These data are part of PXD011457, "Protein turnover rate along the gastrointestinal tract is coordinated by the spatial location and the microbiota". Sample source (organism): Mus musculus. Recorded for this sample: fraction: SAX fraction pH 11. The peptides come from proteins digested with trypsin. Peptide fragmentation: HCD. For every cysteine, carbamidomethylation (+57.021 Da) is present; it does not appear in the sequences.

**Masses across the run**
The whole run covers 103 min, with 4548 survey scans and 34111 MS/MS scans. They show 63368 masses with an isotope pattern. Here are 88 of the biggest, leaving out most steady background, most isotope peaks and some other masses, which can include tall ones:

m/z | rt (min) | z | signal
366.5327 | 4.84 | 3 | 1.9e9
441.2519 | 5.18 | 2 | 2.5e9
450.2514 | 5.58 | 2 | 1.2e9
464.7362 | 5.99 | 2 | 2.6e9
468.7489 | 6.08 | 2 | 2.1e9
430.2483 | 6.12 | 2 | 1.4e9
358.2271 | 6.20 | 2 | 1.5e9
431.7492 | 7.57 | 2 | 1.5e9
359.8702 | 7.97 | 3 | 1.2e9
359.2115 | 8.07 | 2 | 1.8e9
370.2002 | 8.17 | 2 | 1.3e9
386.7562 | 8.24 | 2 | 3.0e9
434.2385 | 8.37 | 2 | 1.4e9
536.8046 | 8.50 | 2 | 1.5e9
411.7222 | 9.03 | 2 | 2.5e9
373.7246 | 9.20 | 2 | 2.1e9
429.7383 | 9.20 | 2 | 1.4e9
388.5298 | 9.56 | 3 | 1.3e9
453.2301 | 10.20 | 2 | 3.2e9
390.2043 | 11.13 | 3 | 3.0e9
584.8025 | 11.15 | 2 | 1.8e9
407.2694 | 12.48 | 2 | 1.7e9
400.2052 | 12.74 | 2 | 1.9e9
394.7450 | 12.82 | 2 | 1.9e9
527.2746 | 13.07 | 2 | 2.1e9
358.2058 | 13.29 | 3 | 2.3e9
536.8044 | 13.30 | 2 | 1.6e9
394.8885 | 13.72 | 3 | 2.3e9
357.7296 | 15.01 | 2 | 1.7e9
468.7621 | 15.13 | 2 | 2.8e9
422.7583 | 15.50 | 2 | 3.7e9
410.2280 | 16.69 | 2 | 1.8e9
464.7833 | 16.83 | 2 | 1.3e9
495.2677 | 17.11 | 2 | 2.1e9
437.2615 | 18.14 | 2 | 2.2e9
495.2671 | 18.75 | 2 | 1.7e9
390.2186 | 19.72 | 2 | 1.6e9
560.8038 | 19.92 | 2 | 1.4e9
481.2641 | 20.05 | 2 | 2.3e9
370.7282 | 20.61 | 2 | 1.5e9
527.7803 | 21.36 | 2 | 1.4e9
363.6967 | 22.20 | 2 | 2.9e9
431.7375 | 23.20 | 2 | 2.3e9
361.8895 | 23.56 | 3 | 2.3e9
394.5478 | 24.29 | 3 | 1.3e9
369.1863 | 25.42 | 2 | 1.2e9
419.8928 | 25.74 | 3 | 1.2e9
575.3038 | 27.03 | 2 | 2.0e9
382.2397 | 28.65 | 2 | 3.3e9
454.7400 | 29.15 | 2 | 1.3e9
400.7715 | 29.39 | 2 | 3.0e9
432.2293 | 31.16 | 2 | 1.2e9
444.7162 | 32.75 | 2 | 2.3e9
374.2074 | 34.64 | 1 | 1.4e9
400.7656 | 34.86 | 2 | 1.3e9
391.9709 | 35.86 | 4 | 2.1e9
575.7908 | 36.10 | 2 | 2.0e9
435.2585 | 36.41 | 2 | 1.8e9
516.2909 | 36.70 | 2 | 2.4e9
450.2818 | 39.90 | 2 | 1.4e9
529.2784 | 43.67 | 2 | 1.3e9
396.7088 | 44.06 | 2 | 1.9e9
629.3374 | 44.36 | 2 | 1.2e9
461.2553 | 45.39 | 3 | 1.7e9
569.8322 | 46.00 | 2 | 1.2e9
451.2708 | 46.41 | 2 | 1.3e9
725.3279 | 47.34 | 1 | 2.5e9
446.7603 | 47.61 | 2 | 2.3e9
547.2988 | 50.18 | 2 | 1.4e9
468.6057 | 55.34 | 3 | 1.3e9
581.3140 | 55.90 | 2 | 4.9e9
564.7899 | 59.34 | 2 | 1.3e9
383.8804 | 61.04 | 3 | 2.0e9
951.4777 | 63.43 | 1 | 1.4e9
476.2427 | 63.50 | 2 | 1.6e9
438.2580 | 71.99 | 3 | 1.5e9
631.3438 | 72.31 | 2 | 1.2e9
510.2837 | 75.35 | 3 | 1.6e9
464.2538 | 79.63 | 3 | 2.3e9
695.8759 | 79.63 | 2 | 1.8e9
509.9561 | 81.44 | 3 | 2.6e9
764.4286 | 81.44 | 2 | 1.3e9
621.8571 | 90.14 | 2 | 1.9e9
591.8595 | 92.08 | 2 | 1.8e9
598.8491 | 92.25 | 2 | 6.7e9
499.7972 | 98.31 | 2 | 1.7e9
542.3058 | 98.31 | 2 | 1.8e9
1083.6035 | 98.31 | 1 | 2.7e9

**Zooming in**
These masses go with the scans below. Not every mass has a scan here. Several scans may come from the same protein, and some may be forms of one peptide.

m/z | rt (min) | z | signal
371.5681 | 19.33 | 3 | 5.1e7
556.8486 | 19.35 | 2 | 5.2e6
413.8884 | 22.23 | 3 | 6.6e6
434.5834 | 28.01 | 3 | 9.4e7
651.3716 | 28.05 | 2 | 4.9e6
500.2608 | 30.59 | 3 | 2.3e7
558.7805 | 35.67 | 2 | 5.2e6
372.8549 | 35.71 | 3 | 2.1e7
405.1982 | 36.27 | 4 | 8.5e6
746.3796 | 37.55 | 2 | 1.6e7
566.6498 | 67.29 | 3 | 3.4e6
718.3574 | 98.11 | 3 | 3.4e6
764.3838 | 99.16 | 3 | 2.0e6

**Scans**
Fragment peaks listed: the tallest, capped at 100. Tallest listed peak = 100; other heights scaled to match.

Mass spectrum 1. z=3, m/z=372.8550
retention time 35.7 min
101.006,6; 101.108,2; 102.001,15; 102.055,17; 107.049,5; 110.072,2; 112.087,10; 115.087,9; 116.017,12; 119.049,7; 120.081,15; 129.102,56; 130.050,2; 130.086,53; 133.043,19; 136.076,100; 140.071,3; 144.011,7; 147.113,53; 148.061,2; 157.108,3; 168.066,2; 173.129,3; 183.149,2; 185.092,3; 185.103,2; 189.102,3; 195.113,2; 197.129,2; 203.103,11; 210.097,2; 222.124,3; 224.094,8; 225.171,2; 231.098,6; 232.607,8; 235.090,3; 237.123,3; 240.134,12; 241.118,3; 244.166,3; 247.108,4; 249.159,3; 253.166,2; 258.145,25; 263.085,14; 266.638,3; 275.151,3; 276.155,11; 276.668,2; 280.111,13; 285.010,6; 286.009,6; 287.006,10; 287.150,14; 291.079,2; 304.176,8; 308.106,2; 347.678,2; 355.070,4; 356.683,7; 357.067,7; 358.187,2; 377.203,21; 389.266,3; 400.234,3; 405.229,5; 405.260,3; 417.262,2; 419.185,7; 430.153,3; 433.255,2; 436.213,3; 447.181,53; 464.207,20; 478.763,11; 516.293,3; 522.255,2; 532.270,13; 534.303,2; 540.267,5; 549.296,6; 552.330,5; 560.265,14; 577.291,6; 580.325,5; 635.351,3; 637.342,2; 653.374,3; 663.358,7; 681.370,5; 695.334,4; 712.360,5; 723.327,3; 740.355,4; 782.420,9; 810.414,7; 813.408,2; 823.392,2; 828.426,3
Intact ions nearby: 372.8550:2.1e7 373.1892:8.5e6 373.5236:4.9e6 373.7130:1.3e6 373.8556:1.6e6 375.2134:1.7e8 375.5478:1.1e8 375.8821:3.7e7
Possible identities:
- CFRLYTEK (confidence 0.99)
From: ATP-dependent RNA helicase DHX15 (Dhx15, O35286)
Peak assignments:
  101.108 imm K
  102.055 imm E
  112.087 imm R-NH3
  120.081 imm F
  129.102 y1-H2O
  130.086 y1-NH3
  133.043 a1
  136.076 imm Y
  147.113 y1
  189.102 y3++
  203.103 int TE-CO
  224.094 b3-NH3++
  231.098 int TE
  232.607 b3++
  258.145 y2-H2O
  276.155 y2
  280.111 a2
  304.176 int FR
  308.106 b2
  377.203 y3
  405.229 y6++
  417.262 int FRL
  433.255 int RLY
  436.213 a3
  447.181 b3-NH3
  464.207 b3
  478.763 y7++
  522.255 y4-H2O
  534.303 int RLYT
  540.267 y4
  549.296 a4
  560.265 b4-NH3
  577.291 b4
  580.325 int FRLY
  712.360 a5
  723.327 b5-NH3
  740.355 b5
  823.392 b6-H2O

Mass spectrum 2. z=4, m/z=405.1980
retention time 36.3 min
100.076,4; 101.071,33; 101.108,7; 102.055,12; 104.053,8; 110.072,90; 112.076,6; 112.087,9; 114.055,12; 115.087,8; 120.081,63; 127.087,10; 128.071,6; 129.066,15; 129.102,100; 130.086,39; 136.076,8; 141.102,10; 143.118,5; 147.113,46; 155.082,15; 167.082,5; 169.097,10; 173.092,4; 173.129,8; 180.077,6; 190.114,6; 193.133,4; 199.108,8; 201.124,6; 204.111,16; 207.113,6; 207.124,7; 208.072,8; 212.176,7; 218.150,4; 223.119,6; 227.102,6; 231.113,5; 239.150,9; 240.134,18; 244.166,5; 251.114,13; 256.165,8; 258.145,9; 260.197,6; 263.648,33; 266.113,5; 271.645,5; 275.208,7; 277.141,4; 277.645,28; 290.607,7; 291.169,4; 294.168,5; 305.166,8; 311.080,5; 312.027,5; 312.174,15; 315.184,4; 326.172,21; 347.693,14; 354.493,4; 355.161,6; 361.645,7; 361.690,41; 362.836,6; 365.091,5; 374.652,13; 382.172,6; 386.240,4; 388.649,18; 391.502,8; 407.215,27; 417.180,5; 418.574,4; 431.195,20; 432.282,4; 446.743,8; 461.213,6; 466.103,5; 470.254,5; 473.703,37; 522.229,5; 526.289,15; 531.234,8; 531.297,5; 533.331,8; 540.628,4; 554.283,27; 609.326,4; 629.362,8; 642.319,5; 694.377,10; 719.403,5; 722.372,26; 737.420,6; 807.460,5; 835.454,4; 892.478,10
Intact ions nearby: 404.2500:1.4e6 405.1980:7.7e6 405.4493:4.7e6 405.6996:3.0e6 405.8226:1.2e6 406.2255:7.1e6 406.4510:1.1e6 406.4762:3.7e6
Possible identities: no confident match

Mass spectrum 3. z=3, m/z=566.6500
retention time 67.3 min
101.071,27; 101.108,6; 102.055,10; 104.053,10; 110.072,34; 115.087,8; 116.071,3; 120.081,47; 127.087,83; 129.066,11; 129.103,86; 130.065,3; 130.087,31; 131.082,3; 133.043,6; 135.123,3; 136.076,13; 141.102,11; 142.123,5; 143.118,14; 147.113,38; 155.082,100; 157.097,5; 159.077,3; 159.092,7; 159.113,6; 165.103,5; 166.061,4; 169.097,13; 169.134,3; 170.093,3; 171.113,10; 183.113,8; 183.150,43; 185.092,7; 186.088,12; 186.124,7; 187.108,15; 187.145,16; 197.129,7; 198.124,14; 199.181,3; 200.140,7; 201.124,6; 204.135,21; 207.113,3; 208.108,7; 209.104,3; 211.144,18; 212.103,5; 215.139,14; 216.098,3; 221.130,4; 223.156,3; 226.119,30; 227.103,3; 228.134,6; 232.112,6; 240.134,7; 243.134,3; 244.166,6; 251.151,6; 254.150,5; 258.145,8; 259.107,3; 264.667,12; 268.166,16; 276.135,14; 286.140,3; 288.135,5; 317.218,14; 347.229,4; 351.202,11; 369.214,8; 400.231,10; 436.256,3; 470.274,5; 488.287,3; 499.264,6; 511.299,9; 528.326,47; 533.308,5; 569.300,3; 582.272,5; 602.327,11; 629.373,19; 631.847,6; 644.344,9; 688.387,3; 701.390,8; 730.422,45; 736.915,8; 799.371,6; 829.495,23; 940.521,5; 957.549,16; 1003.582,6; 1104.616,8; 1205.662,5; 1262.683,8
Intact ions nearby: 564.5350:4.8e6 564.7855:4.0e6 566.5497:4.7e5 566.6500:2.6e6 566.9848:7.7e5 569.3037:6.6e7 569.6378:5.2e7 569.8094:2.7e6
Possible identities:
- GPAPLGTFQVTTPQRK (confidence 0.99)
From: Delta(14)-sterol reductase LBR (Lbr, Q3U9G9)
Peak assignments:
  101.071 imm Q
  101.108 imm K
  120.081 imm F
  127.087 a2
  129.103 y1-H2O
  130.087 y1-NH3
  131.082 int GT-CO
  141.102 int PA-CO
  143.118 int LG-CO
  147.113 y1
  155.082 b2
  159.077 int GT
  169.097 int PA
  171.113 int LG
  183.113 int VT-H2O
  183.150 int PL-CO
  198.124 a3
  200.140 int QV-CO
  201.124 int VT
  208.108 b3-H2O
  211.144 int PL
  226.119 b3
  228.134 int QV
  264.667 y4++
  268.166 int PLG
  276.135 int FQ
  369.214 int PLGT
  436.256 b5
  470.274 y8-H2O++
  511.299 y4-NH3
  528.326 y4
  629.373 y5
  631.847 y11++
  644.344 int PLGTFQ
  688.387 y12++
  730.422 y6
  736.915 y13++
  829.495 y7
  940.521 y8-NH3
  957.549 y8
  1104.616 y9
  1205.662 y10
  1262.683 y11

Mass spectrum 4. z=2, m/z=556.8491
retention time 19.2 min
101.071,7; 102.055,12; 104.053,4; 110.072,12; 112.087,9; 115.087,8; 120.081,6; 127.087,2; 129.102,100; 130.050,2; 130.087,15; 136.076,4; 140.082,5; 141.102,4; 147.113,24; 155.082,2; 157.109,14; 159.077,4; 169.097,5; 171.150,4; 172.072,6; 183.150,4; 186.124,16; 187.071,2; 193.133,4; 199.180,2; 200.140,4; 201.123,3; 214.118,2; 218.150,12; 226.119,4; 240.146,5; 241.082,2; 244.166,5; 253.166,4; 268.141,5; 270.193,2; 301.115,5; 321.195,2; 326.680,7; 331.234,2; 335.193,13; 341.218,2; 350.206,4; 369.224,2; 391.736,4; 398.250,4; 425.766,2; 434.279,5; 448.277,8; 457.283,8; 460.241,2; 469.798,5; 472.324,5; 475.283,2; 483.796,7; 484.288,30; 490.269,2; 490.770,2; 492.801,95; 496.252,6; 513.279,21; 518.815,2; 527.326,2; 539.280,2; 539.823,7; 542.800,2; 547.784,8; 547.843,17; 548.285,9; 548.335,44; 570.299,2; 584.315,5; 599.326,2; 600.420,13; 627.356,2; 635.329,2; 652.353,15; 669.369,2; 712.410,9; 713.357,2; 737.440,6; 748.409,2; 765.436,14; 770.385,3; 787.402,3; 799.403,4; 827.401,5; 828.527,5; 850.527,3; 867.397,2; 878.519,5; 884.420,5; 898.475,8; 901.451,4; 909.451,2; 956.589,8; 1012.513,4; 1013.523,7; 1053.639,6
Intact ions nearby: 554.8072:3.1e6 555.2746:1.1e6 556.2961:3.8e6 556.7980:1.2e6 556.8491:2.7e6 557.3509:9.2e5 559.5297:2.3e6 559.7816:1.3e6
Possible identities:
- RQLDRIIAK (confidence 0.99)
From: ATP-dependent RNA helicase DHX15 (Dhx15, O35286)
Peak assignments:
  101.071 imm Q
  112.087 imm R-NH3
  129.102 y1-H2O
  130.087 y1-NH3
  147.113 y1
  200.140 y2-H2O
  201.123 y2-NH3
  218.150 y2
  268.141 b2-NH3
  326.680 b5-NH3++
  331.234 y3
  335.193 b5++
  391.736 b6++
  398.250 b3
  448.277 b7++
  475.283 b8-NH3++
  483.796 b8++
  496.252 b4-NH3
  513.279 b4
  547.843 prec-H2O++
  548.335 prec-NH3++
  600.420 y5
  652.353 b5-NH3
  765.436 b6-NH3
  828.527 y7
  878.519 b7-NH3
  956.589 y8

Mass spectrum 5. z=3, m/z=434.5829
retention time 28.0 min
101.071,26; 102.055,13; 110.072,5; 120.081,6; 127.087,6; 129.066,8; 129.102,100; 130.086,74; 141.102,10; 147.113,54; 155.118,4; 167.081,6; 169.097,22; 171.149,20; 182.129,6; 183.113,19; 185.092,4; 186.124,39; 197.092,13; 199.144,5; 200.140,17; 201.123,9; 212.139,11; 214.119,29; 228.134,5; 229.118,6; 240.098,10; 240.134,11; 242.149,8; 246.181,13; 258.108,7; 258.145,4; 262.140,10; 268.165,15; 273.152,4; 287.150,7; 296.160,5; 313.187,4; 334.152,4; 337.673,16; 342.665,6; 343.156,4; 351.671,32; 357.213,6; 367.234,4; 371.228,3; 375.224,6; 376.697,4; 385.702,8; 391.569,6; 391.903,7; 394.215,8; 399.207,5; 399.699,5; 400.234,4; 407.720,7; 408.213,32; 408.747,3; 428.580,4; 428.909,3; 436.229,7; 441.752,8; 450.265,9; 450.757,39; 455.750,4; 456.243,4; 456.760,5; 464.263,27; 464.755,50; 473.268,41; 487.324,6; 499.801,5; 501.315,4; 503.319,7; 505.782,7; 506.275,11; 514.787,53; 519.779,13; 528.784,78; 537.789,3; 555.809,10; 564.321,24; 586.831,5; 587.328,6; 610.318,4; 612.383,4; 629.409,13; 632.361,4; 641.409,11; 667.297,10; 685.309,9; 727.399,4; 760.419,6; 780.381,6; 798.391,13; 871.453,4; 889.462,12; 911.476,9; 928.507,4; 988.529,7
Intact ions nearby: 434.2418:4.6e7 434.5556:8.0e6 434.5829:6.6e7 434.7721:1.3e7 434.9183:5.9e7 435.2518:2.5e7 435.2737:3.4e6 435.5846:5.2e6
Possible identities:
- EMRREILQVK (confidence 0.99)
From: Delta(14)-sterol reductase LBR (Lbr, Q3U9G9)
Peak assignments:
  101.071 imm Q
  102.055 a1
  129.102 y1-H2O
  130.086 y1-NH3
  147.113 y1
  246.181 y2
  287.150 b4++
  342.665 b5-H2O++
  343.156 b5-NH3++
  351.671 b5++
  357.213 y3-NH3
  391.569 y9+++
  391.903 y9+++ 13C
  399.207 b6-H2O++
  399.699 b6-NH3++
  408.213 b6++
  428.580 prec-H2O+++
  428.909 prec-NH3+++
  455.750 b7-H2O++
  456.243 b7-NH3++
  464.755 b7++
  487.324 y4
  519.779 b8-H2O++
  528.784 b8++
  685.309 b5-NH3
  798.391 b6-NH3
  911.476 b7-NH3
  928.507 b7
Apparently also in the isolation window: VNVVEQEKIDK, charge 3, m/z 434.24; its peaks: b2 214.119, y2 262.140, b3 313.187, y3 375.224, y4 503.319, y5 632.361, y6 760.419, y7 889.462, y8 988.529

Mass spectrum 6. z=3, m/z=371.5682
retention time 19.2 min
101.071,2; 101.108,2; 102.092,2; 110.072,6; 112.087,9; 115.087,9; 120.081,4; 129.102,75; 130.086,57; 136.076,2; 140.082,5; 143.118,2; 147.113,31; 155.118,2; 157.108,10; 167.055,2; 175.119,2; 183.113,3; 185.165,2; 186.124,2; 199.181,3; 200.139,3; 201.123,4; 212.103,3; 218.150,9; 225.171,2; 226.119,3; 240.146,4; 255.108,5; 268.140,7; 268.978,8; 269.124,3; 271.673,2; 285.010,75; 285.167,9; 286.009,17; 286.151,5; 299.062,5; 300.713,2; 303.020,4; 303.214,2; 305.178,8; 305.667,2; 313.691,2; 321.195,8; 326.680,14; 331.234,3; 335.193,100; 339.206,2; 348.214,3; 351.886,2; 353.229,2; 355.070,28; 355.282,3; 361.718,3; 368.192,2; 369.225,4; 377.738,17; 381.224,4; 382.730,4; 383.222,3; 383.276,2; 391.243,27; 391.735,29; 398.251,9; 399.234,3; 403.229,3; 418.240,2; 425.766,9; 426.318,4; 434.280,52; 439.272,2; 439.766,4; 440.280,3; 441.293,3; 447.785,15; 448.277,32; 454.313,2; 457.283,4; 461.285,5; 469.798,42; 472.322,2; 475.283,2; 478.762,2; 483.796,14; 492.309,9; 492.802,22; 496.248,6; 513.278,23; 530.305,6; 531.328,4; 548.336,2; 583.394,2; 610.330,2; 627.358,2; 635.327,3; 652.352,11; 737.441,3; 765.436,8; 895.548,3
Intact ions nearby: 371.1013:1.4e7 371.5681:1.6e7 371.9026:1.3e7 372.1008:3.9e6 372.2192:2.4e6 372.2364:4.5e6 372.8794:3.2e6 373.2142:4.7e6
Same neutral mass as scan 4, at another charge and at about the same time. Recurring here: that scan's b4, b5++, b6++, b7++, b8++, y1, y2 and y3.
Possible identities:
- RQLDRIIAK (confidence 0.99)
From: ATP-dependent RNA helicase DHX15 (Dhx15, O35286)
Peak assignments:
  101.071 imm Q
  101.108 imm K
  112.087 imm R-NH3
  129.102 y1-H2O
  130.086 y1-NH3
  147.113 y1
  200.139 y2-H2O
  201.123 y2-NH3
  218.150 y2
  268.140 b2-NH3
  285.167 b2
  300.713 y5++
  326.680 b5-NH3++
  331.234 y3
  335.193 b5++
  381.224 b3-NH3
  382.730 b6-H2O++
  383.222 b6-NH3++
  383.276 int RII
  391.735 b6++
  398.251 b3
  439.272 b7-H2O++
  439.766 b7-NH3++
  448.277 b7++
  454.313 int RIIA
  475.283 b8-NH3++
  483.796 b8++
  496.248 b4-NH3
  513.278 b4
  583.394 y5-NH3
  652.352 b5-NH3
  765.436 b6-NH3
  895.548 b7

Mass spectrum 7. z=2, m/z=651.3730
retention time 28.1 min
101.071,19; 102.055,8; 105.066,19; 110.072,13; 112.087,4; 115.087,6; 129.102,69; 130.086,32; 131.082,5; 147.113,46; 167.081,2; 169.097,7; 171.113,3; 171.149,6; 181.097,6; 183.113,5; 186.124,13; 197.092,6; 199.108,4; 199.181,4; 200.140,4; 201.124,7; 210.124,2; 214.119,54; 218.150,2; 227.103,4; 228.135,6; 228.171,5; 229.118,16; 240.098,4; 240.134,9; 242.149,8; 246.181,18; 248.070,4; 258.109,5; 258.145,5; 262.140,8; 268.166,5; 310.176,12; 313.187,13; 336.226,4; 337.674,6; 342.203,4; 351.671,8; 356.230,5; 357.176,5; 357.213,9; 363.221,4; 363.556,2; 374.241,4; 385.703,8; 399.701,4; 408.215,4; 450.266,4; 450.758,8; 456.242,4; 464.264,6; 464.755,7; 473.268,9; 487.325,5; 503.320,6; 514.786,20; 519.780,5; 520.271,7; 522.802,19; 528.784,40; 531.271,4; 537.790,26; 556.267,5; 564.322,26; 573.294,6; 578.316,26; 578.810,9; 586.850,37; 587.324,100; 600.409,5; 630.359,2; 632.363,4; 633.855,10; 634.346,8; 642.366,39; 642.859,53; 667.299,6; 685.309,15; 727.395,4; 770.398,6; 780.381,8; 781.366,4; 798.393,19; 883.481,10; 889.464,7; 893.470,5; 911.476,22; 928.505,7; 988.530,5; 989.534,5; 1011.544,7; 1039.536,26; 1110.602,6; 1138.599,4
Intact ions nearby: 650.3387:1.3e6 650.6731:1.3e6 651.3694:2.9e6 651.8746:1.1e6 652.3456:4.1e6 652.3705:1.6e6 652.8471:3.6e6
The same neutral mass as scan 5, in a different charge state and at about the same time. Shared peaks include scan 5's b5++, b6++, b7, b7++, b8++, y1, y2 and y4.
Possible identities:
- EMRREILQVK (confidence 0.99)
From: Delta(14)-sterol reductase LBR (Lbr, Q3U9G9)
Peak assignments:
  101.071 imm Q
  102.055 a1
  112.087 imm R-NH3
  129.102 y1-H2O
  130.086 y1-NH3
  147.113 y1
  228.171 y2-H2O
  246.181 y2
  351.671 b5++
  356.230 y3-H2O
  357.213 y3-NH3
  374.241 y3
  399.701 b6-NH3++
  408.215 b6++
  456.242 b7-NH3++
  464.755 b7++
  487.325 y4
  519.780 b8-H2O++
  520.271 b8-NH3++
  528.784 b8++
  556.267 b4-NH3
  573.294 b4
  578.316 b9++
  586.850 y9++
  600.409 y5
  642.366 prec-H2O++
  642.859 prec-NH3++
  685.309 b5-NH3
  798.393 b6-NH3
  911.476 b7-NH3
  928.505 b7
  1039.536 b8-NH3
  1138.599 b9-NH3
Apparently also in the isolation window: VNVVEQEKIDK, charge 2, m/z 650.86; its peaks: b2 214.119, y2 262.140, b3 313.187, y4 503.320, y5 632.363, y7 889.464, y8 988.530

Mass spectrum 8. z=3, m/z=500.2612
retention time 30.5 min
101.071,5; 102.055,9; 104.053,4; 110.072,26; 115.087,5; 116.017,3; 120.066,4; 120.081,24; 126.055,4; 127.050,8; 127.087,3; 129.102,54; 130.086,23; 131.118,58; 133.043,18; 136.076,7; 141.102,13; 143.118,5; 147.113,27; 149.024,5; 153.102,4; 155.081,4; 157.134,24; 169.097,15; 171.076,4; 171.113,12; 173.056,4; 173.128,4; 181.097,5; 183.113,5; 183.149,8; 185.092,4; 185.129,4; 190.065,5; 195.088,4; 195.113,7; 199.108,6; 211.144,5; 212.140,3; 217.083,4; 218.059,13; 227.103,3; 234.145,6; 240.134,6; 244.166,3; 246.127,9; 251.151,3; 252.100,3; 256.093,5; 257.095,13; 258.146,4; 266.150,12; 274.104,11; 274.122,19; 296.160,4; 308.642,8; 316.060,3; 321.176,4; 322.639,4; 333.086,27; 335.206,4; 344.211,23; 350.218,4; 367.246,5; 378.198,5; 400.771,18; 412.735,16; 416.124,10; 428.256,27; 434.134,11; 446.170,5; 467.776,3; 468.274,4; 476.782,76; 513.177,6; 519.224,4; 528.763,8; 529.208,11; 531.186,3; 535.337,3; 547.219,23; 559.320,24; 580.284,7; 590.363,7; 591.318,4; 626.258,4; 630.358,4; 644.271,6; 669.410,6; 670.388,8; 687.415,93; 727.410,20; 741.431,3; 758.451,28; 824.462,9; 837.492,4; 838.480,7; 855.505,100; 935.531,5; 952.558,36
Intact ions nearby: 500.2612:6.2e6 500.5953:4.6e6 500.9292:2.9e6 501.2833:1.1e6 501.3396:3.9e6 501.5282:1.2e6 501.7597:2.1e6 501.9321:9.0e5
Possible identities:
- LCGDTPPAPIRSSK (confidence 0.99)
From: Cubilin (Cubn, Q9JLB4)
Peak assignments:
  129.102 y1-H2O
  130.086 y1-NH3
  133.043 imm C(cam)
  141.102 int PA-CO
  147.113 y1
  169.097 int PA
  171.113 int TP-CO
  173.056 int GD
  181.097 int TP-H2O
  183.149 int PI-CO
  190.065 int CG-CO
  195.113 int PP
  199.108 int TP
  211.144 int PI
  217.083 int DT
  218.059 int CG
  234.145 y2
  246.127 a2
  256.093 int GDT-H2O
  266.150 int PPA
  274.104 int GDT
  274.122 b2
  296.160 int TPP
  321.176 y3
  333.086 int CGD
  335.206 y6-H2O++
  344.211 y6++
  367.246 int PIR
  428.256 y8++
  434.134 int CGDT
  446.170 b4
  467.776 y9-H2O++
  468.274 y9-NH3++
  476.782 y9++
  519.224 a5
  529.208 b5-H2O
  535.337 int PAPIR
  547.219 b5
  590.363 y5
  626.258 b6-H2O
  644.271 b6
  669.410 y6-H2O
  670.388 y6-NH3
  687.415 y6
  741.431 y7-NH3
  758.451 y7
  837.492 y8-H2O
  838.480 y8-NH3
  855.505 y8
  935.531 y9-NH3
  952.558 y9

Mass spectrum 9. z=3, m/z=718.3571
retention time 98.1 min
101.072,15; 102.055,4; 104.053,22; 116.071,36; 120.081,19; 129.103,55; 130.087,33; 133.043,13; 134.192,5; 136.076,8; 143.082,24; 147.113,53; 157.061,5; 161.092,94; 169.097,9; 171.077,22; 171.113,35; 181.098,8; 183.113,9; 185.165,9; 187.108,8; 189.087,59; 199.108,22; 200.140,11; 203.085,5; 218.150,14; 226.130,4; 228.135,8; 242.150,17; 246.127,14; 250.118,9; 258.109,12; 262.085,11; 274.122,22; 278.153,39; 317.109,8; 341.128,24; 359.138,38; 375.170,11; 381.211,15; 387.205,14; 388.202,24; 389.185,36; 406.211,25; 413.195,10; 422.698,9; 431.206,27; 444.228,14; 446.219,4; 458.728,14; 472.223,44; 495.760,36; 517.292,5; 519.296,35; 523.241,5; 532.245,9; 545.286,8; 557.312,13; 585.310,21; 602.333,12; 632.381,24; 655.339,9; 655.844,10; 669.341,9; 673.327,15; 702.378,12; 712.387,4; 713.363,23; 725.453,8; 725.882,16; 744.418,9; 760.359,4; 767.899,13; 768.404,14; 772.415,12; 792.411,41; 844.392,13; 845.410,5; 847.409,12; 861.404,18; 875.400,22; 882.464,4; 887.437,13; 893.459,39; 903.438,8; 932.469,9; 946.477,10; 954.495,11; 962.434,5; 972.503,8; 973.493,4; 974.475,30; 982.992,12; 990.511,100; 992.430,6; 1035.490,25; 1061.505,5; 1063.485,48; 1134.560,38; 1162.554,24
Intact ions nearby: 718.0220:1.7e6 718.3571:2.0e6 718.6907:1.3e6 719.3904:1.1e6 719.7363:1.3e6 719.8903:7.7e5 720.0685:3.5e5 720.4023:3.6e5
Possible identities:
- TSSDNISRMAVPTCLLQMK selected as M+1 (confidence 0.99)
From: COMM domain-containing protein 9 (Commd9, Q8K2Q0)
Peak assignments:
  101.072 imm Q
  104.053 imm M
  129.103 y1-H2O
  130.087 y1-NH3
  133.043 imm C(cam)
  147.113 y1
  161.092 a2
  171.077 b2-H2O
  171.113 int AV
  181.098 int PT-H2O
  189.087 b2
  199.108 int PT
  200.140 int NI-CO
  203.085 int MA
  228.135 int NI
  242.150 int LQ
  246.127 int CL-CO
  258.109 b3-H2O
  262.085 int TC
  274.122 int CL
  278.153 y2
  317.109 int SDN
  341.128 int PTC-H2O
  359.138 int PTC
  375.170 int TCL
  387.205 int CLL
  388.202 y3-H2O
  389.185 y3-NH3
  406.211 y3
  422.698 b8-NH3++
  431.206 b8++
  446.219 int SRMA
  472.223 int PTCL
  495.760 y8++
  519.296 y4
  523.241 b10-H2O++
  532.245 b10++
  585.310 int PTCLL
  632.381 y5
  713.363 int PTCLLQ
  767.899 y13++
  768.404 y13++ 13C
  792.411 y6
  861.404 b8
  893.459 y7
  972.503 y8-H2O
  973.493 y8-NH3
  990.511 y8
  1035.490 a10
  1063.485 b10
  1134.560 a11
  1162.554 b11

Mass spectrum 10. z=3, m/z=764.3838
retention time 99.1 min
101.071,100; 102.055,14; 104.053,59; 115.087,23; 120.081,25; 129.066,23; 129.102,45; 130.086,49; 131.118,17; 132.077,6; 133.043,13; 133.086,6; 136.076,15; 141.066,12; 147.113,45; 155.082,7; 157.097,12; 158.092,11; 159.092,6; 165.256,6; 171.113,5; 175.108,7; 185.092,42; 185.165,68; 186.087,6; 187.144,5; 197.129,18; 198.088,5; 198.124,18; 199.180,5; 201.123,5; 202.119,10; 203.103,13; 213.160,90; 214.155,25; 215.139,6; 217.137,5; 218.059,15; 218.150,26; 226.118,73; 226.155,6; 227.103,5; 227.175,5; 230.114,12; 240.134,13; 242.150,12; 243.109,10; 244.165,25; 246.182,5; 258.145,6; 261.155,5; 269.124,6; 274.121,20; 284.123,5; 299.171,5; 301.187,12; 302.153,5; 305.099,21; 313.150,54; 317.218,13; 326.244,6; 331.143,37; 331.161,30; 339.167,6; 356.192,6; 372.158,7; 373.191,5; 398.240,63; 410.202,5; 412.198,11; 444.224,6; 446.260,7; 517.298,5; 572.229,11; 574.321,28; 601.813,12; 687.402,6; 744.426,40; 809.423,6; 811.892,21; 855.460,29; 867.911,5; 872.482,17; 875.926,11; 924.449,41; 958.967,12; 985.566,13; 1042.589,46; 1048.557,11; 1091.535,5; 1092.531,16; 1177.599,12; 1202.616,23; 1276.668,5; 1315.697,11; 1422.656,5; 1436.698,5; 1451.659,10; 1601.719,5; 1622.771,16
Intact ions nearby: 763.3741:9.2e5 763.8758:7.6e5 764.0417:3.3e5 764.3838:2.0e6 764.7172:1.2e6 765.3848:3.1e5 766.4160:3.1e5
Possible identities:
- TTQIPQWCVEYMRSLPGPK (confidence 0.99)
From: ATP-dependent RNA helicase DHX15 (Dhx15, O35286)
Peak assignments:
  101.071 imm Q
  102.055 imm E
  104.053 imm M
  129.102 y1-H2O
  130.086 y1-NH3
  133.043 imm C(cam)
  136.076 imm Y
  147.113 y1
  159.092 imm W
  175.108 a2
  185.092 b2-H2O
  203.103 b2
  226.155 y2-H2O
  244.165 y2
  301.187 y3
  313.150 b3-H2O
  331.161 b3
  398.240 y4
  412.198 int PQW
  572.229 int PQWC
  811.892 y13++
  875.926 y14++
  924.449 y15++
  1048.557 y9
  1177.599 y10
  1276.668 y11
  1436.698 y12
  1622.771 y13
Apparently also in the isolation window: VLLCGLQGLGAEVAK, charge 2, m/z 764.43; its peaks: b2 213.160, y2 218.150, y3 317.218, b3 326.244, y4 446.260, y5 517.298, y6 574.321, y7 687.402, y8 744.426, y9 872.482, y10 985.566, y11 1042.589, y12 1202.616, y13 1315.697

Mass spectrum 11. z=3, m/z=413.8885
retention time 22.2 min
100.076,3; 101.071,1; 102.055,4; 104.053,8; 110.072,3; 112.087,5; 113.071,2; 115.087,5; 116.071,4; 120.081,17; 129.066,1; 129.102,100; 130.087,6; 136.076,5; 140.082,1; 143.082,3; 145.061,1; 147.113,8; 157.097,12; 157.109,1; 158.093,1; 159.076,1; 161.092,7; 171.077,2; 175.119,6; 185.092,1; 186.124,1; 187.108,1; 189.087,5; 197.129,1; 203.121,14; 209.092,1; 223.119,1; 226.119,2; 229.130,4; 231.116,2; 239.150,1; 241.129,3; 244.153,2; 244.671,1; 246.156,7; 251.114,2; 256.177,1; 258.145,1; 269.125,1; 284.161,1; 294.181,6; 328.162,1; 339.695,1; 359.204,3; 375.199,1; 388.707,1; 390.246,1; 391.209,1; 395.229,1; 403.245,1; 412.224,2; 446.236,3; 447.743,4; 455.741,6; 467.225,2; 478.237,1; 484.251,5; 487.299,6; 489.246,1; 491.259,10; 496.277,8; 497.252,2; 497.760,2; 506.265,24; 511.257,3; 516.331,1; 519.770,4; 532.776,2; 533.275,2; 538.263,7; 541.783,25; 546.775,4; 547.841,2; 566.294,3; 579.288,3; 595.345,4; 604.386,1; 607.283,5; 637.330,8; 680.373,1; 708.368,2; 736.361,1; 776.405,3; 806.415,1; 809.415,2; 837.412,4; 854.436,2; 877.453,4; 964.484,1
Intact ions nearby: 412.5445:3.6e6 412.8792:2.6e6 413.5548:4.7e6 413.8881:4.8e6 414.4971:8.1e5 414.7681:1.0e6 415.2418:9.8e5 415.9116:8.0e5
Possible identities:
- GVTSTRVYERA selected as M+1 (confidence 0.99)
From: Fatty acid-binding protein, adipocyte (Fabp4, P04117)
Peak assignments:
  102.055 imm E
  112.087 imm R-NH3
  129.102 a2
  136.076 imm Y
  157.097 b2
  161.092 int TS-CO
  171.077 int TS-H2O
  189.087 int TS
  229.130 y2-NH3
  246.156 y2
  256.177 int RV
  258.145 b3
  375.199 y3
  388.707 y6-NH3++
  446.236 int TSTR
  447.743 y7++
  491.259 y8++
  497.252 b9++
  532.776 y9-H2O++
  533.275 y9-NH3++
  538.263 y4
  541.783 y9++
  566.294 b10-H2O++
  637.330 y5
  776.405 y6-NH3
  877.453 y7-NH3
  964.484 y8-NH3

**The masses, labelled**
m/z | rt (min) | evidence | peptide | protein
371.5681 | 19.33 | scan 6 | RQLDRIIAK | Dhx15
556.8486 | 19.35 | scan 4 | RQLDRIIAK | Dhx15
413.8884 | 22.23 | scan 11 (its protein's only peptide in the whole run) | GVTSTRVYERA selected as M+1 | Fabp4 (rests on one peptide)
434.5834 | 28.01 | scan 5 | EMRREILQVK | Lbr
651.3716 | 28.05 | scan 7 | EMRREILQVK | Lbr
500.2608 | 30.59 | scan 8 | LCGDTPPAPIRSSK | Cubn
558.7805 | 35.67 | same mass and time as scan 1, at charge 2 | CFRLYTEK | Dhx15
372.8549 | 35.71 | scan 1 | CFRLYTEK | Dhx15
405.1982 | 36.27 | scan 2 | not assigned | -
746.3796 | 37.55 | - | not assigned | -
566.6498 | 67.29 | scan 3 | GPAPLGTFQVTTPQRK | Lbr
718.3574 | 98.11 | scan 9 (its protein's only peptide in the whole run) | TSSDNISRMAVPTCLLQMK selected as M+1 | Commd9 (rests on one peptide)
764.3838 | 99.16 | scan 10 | TTQIPQWCVEYMRSLPGPK | Dhx15

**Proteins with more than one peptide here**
- Scans 1, 4, 6 and 10: 3 peptides of ATP-dependent RNA helicase DHX15 (Dhx15, O35286). These scans cover residues 167-185, 481-488 and 778-786 of its 795 residues.
- Scans 3, 5 and 7: 2 peptides of Delta(14)-sterol reductase LBR (Lbr, Q3U9G9). These scans cover residues 117-126 and 201-216 of its 626 residues.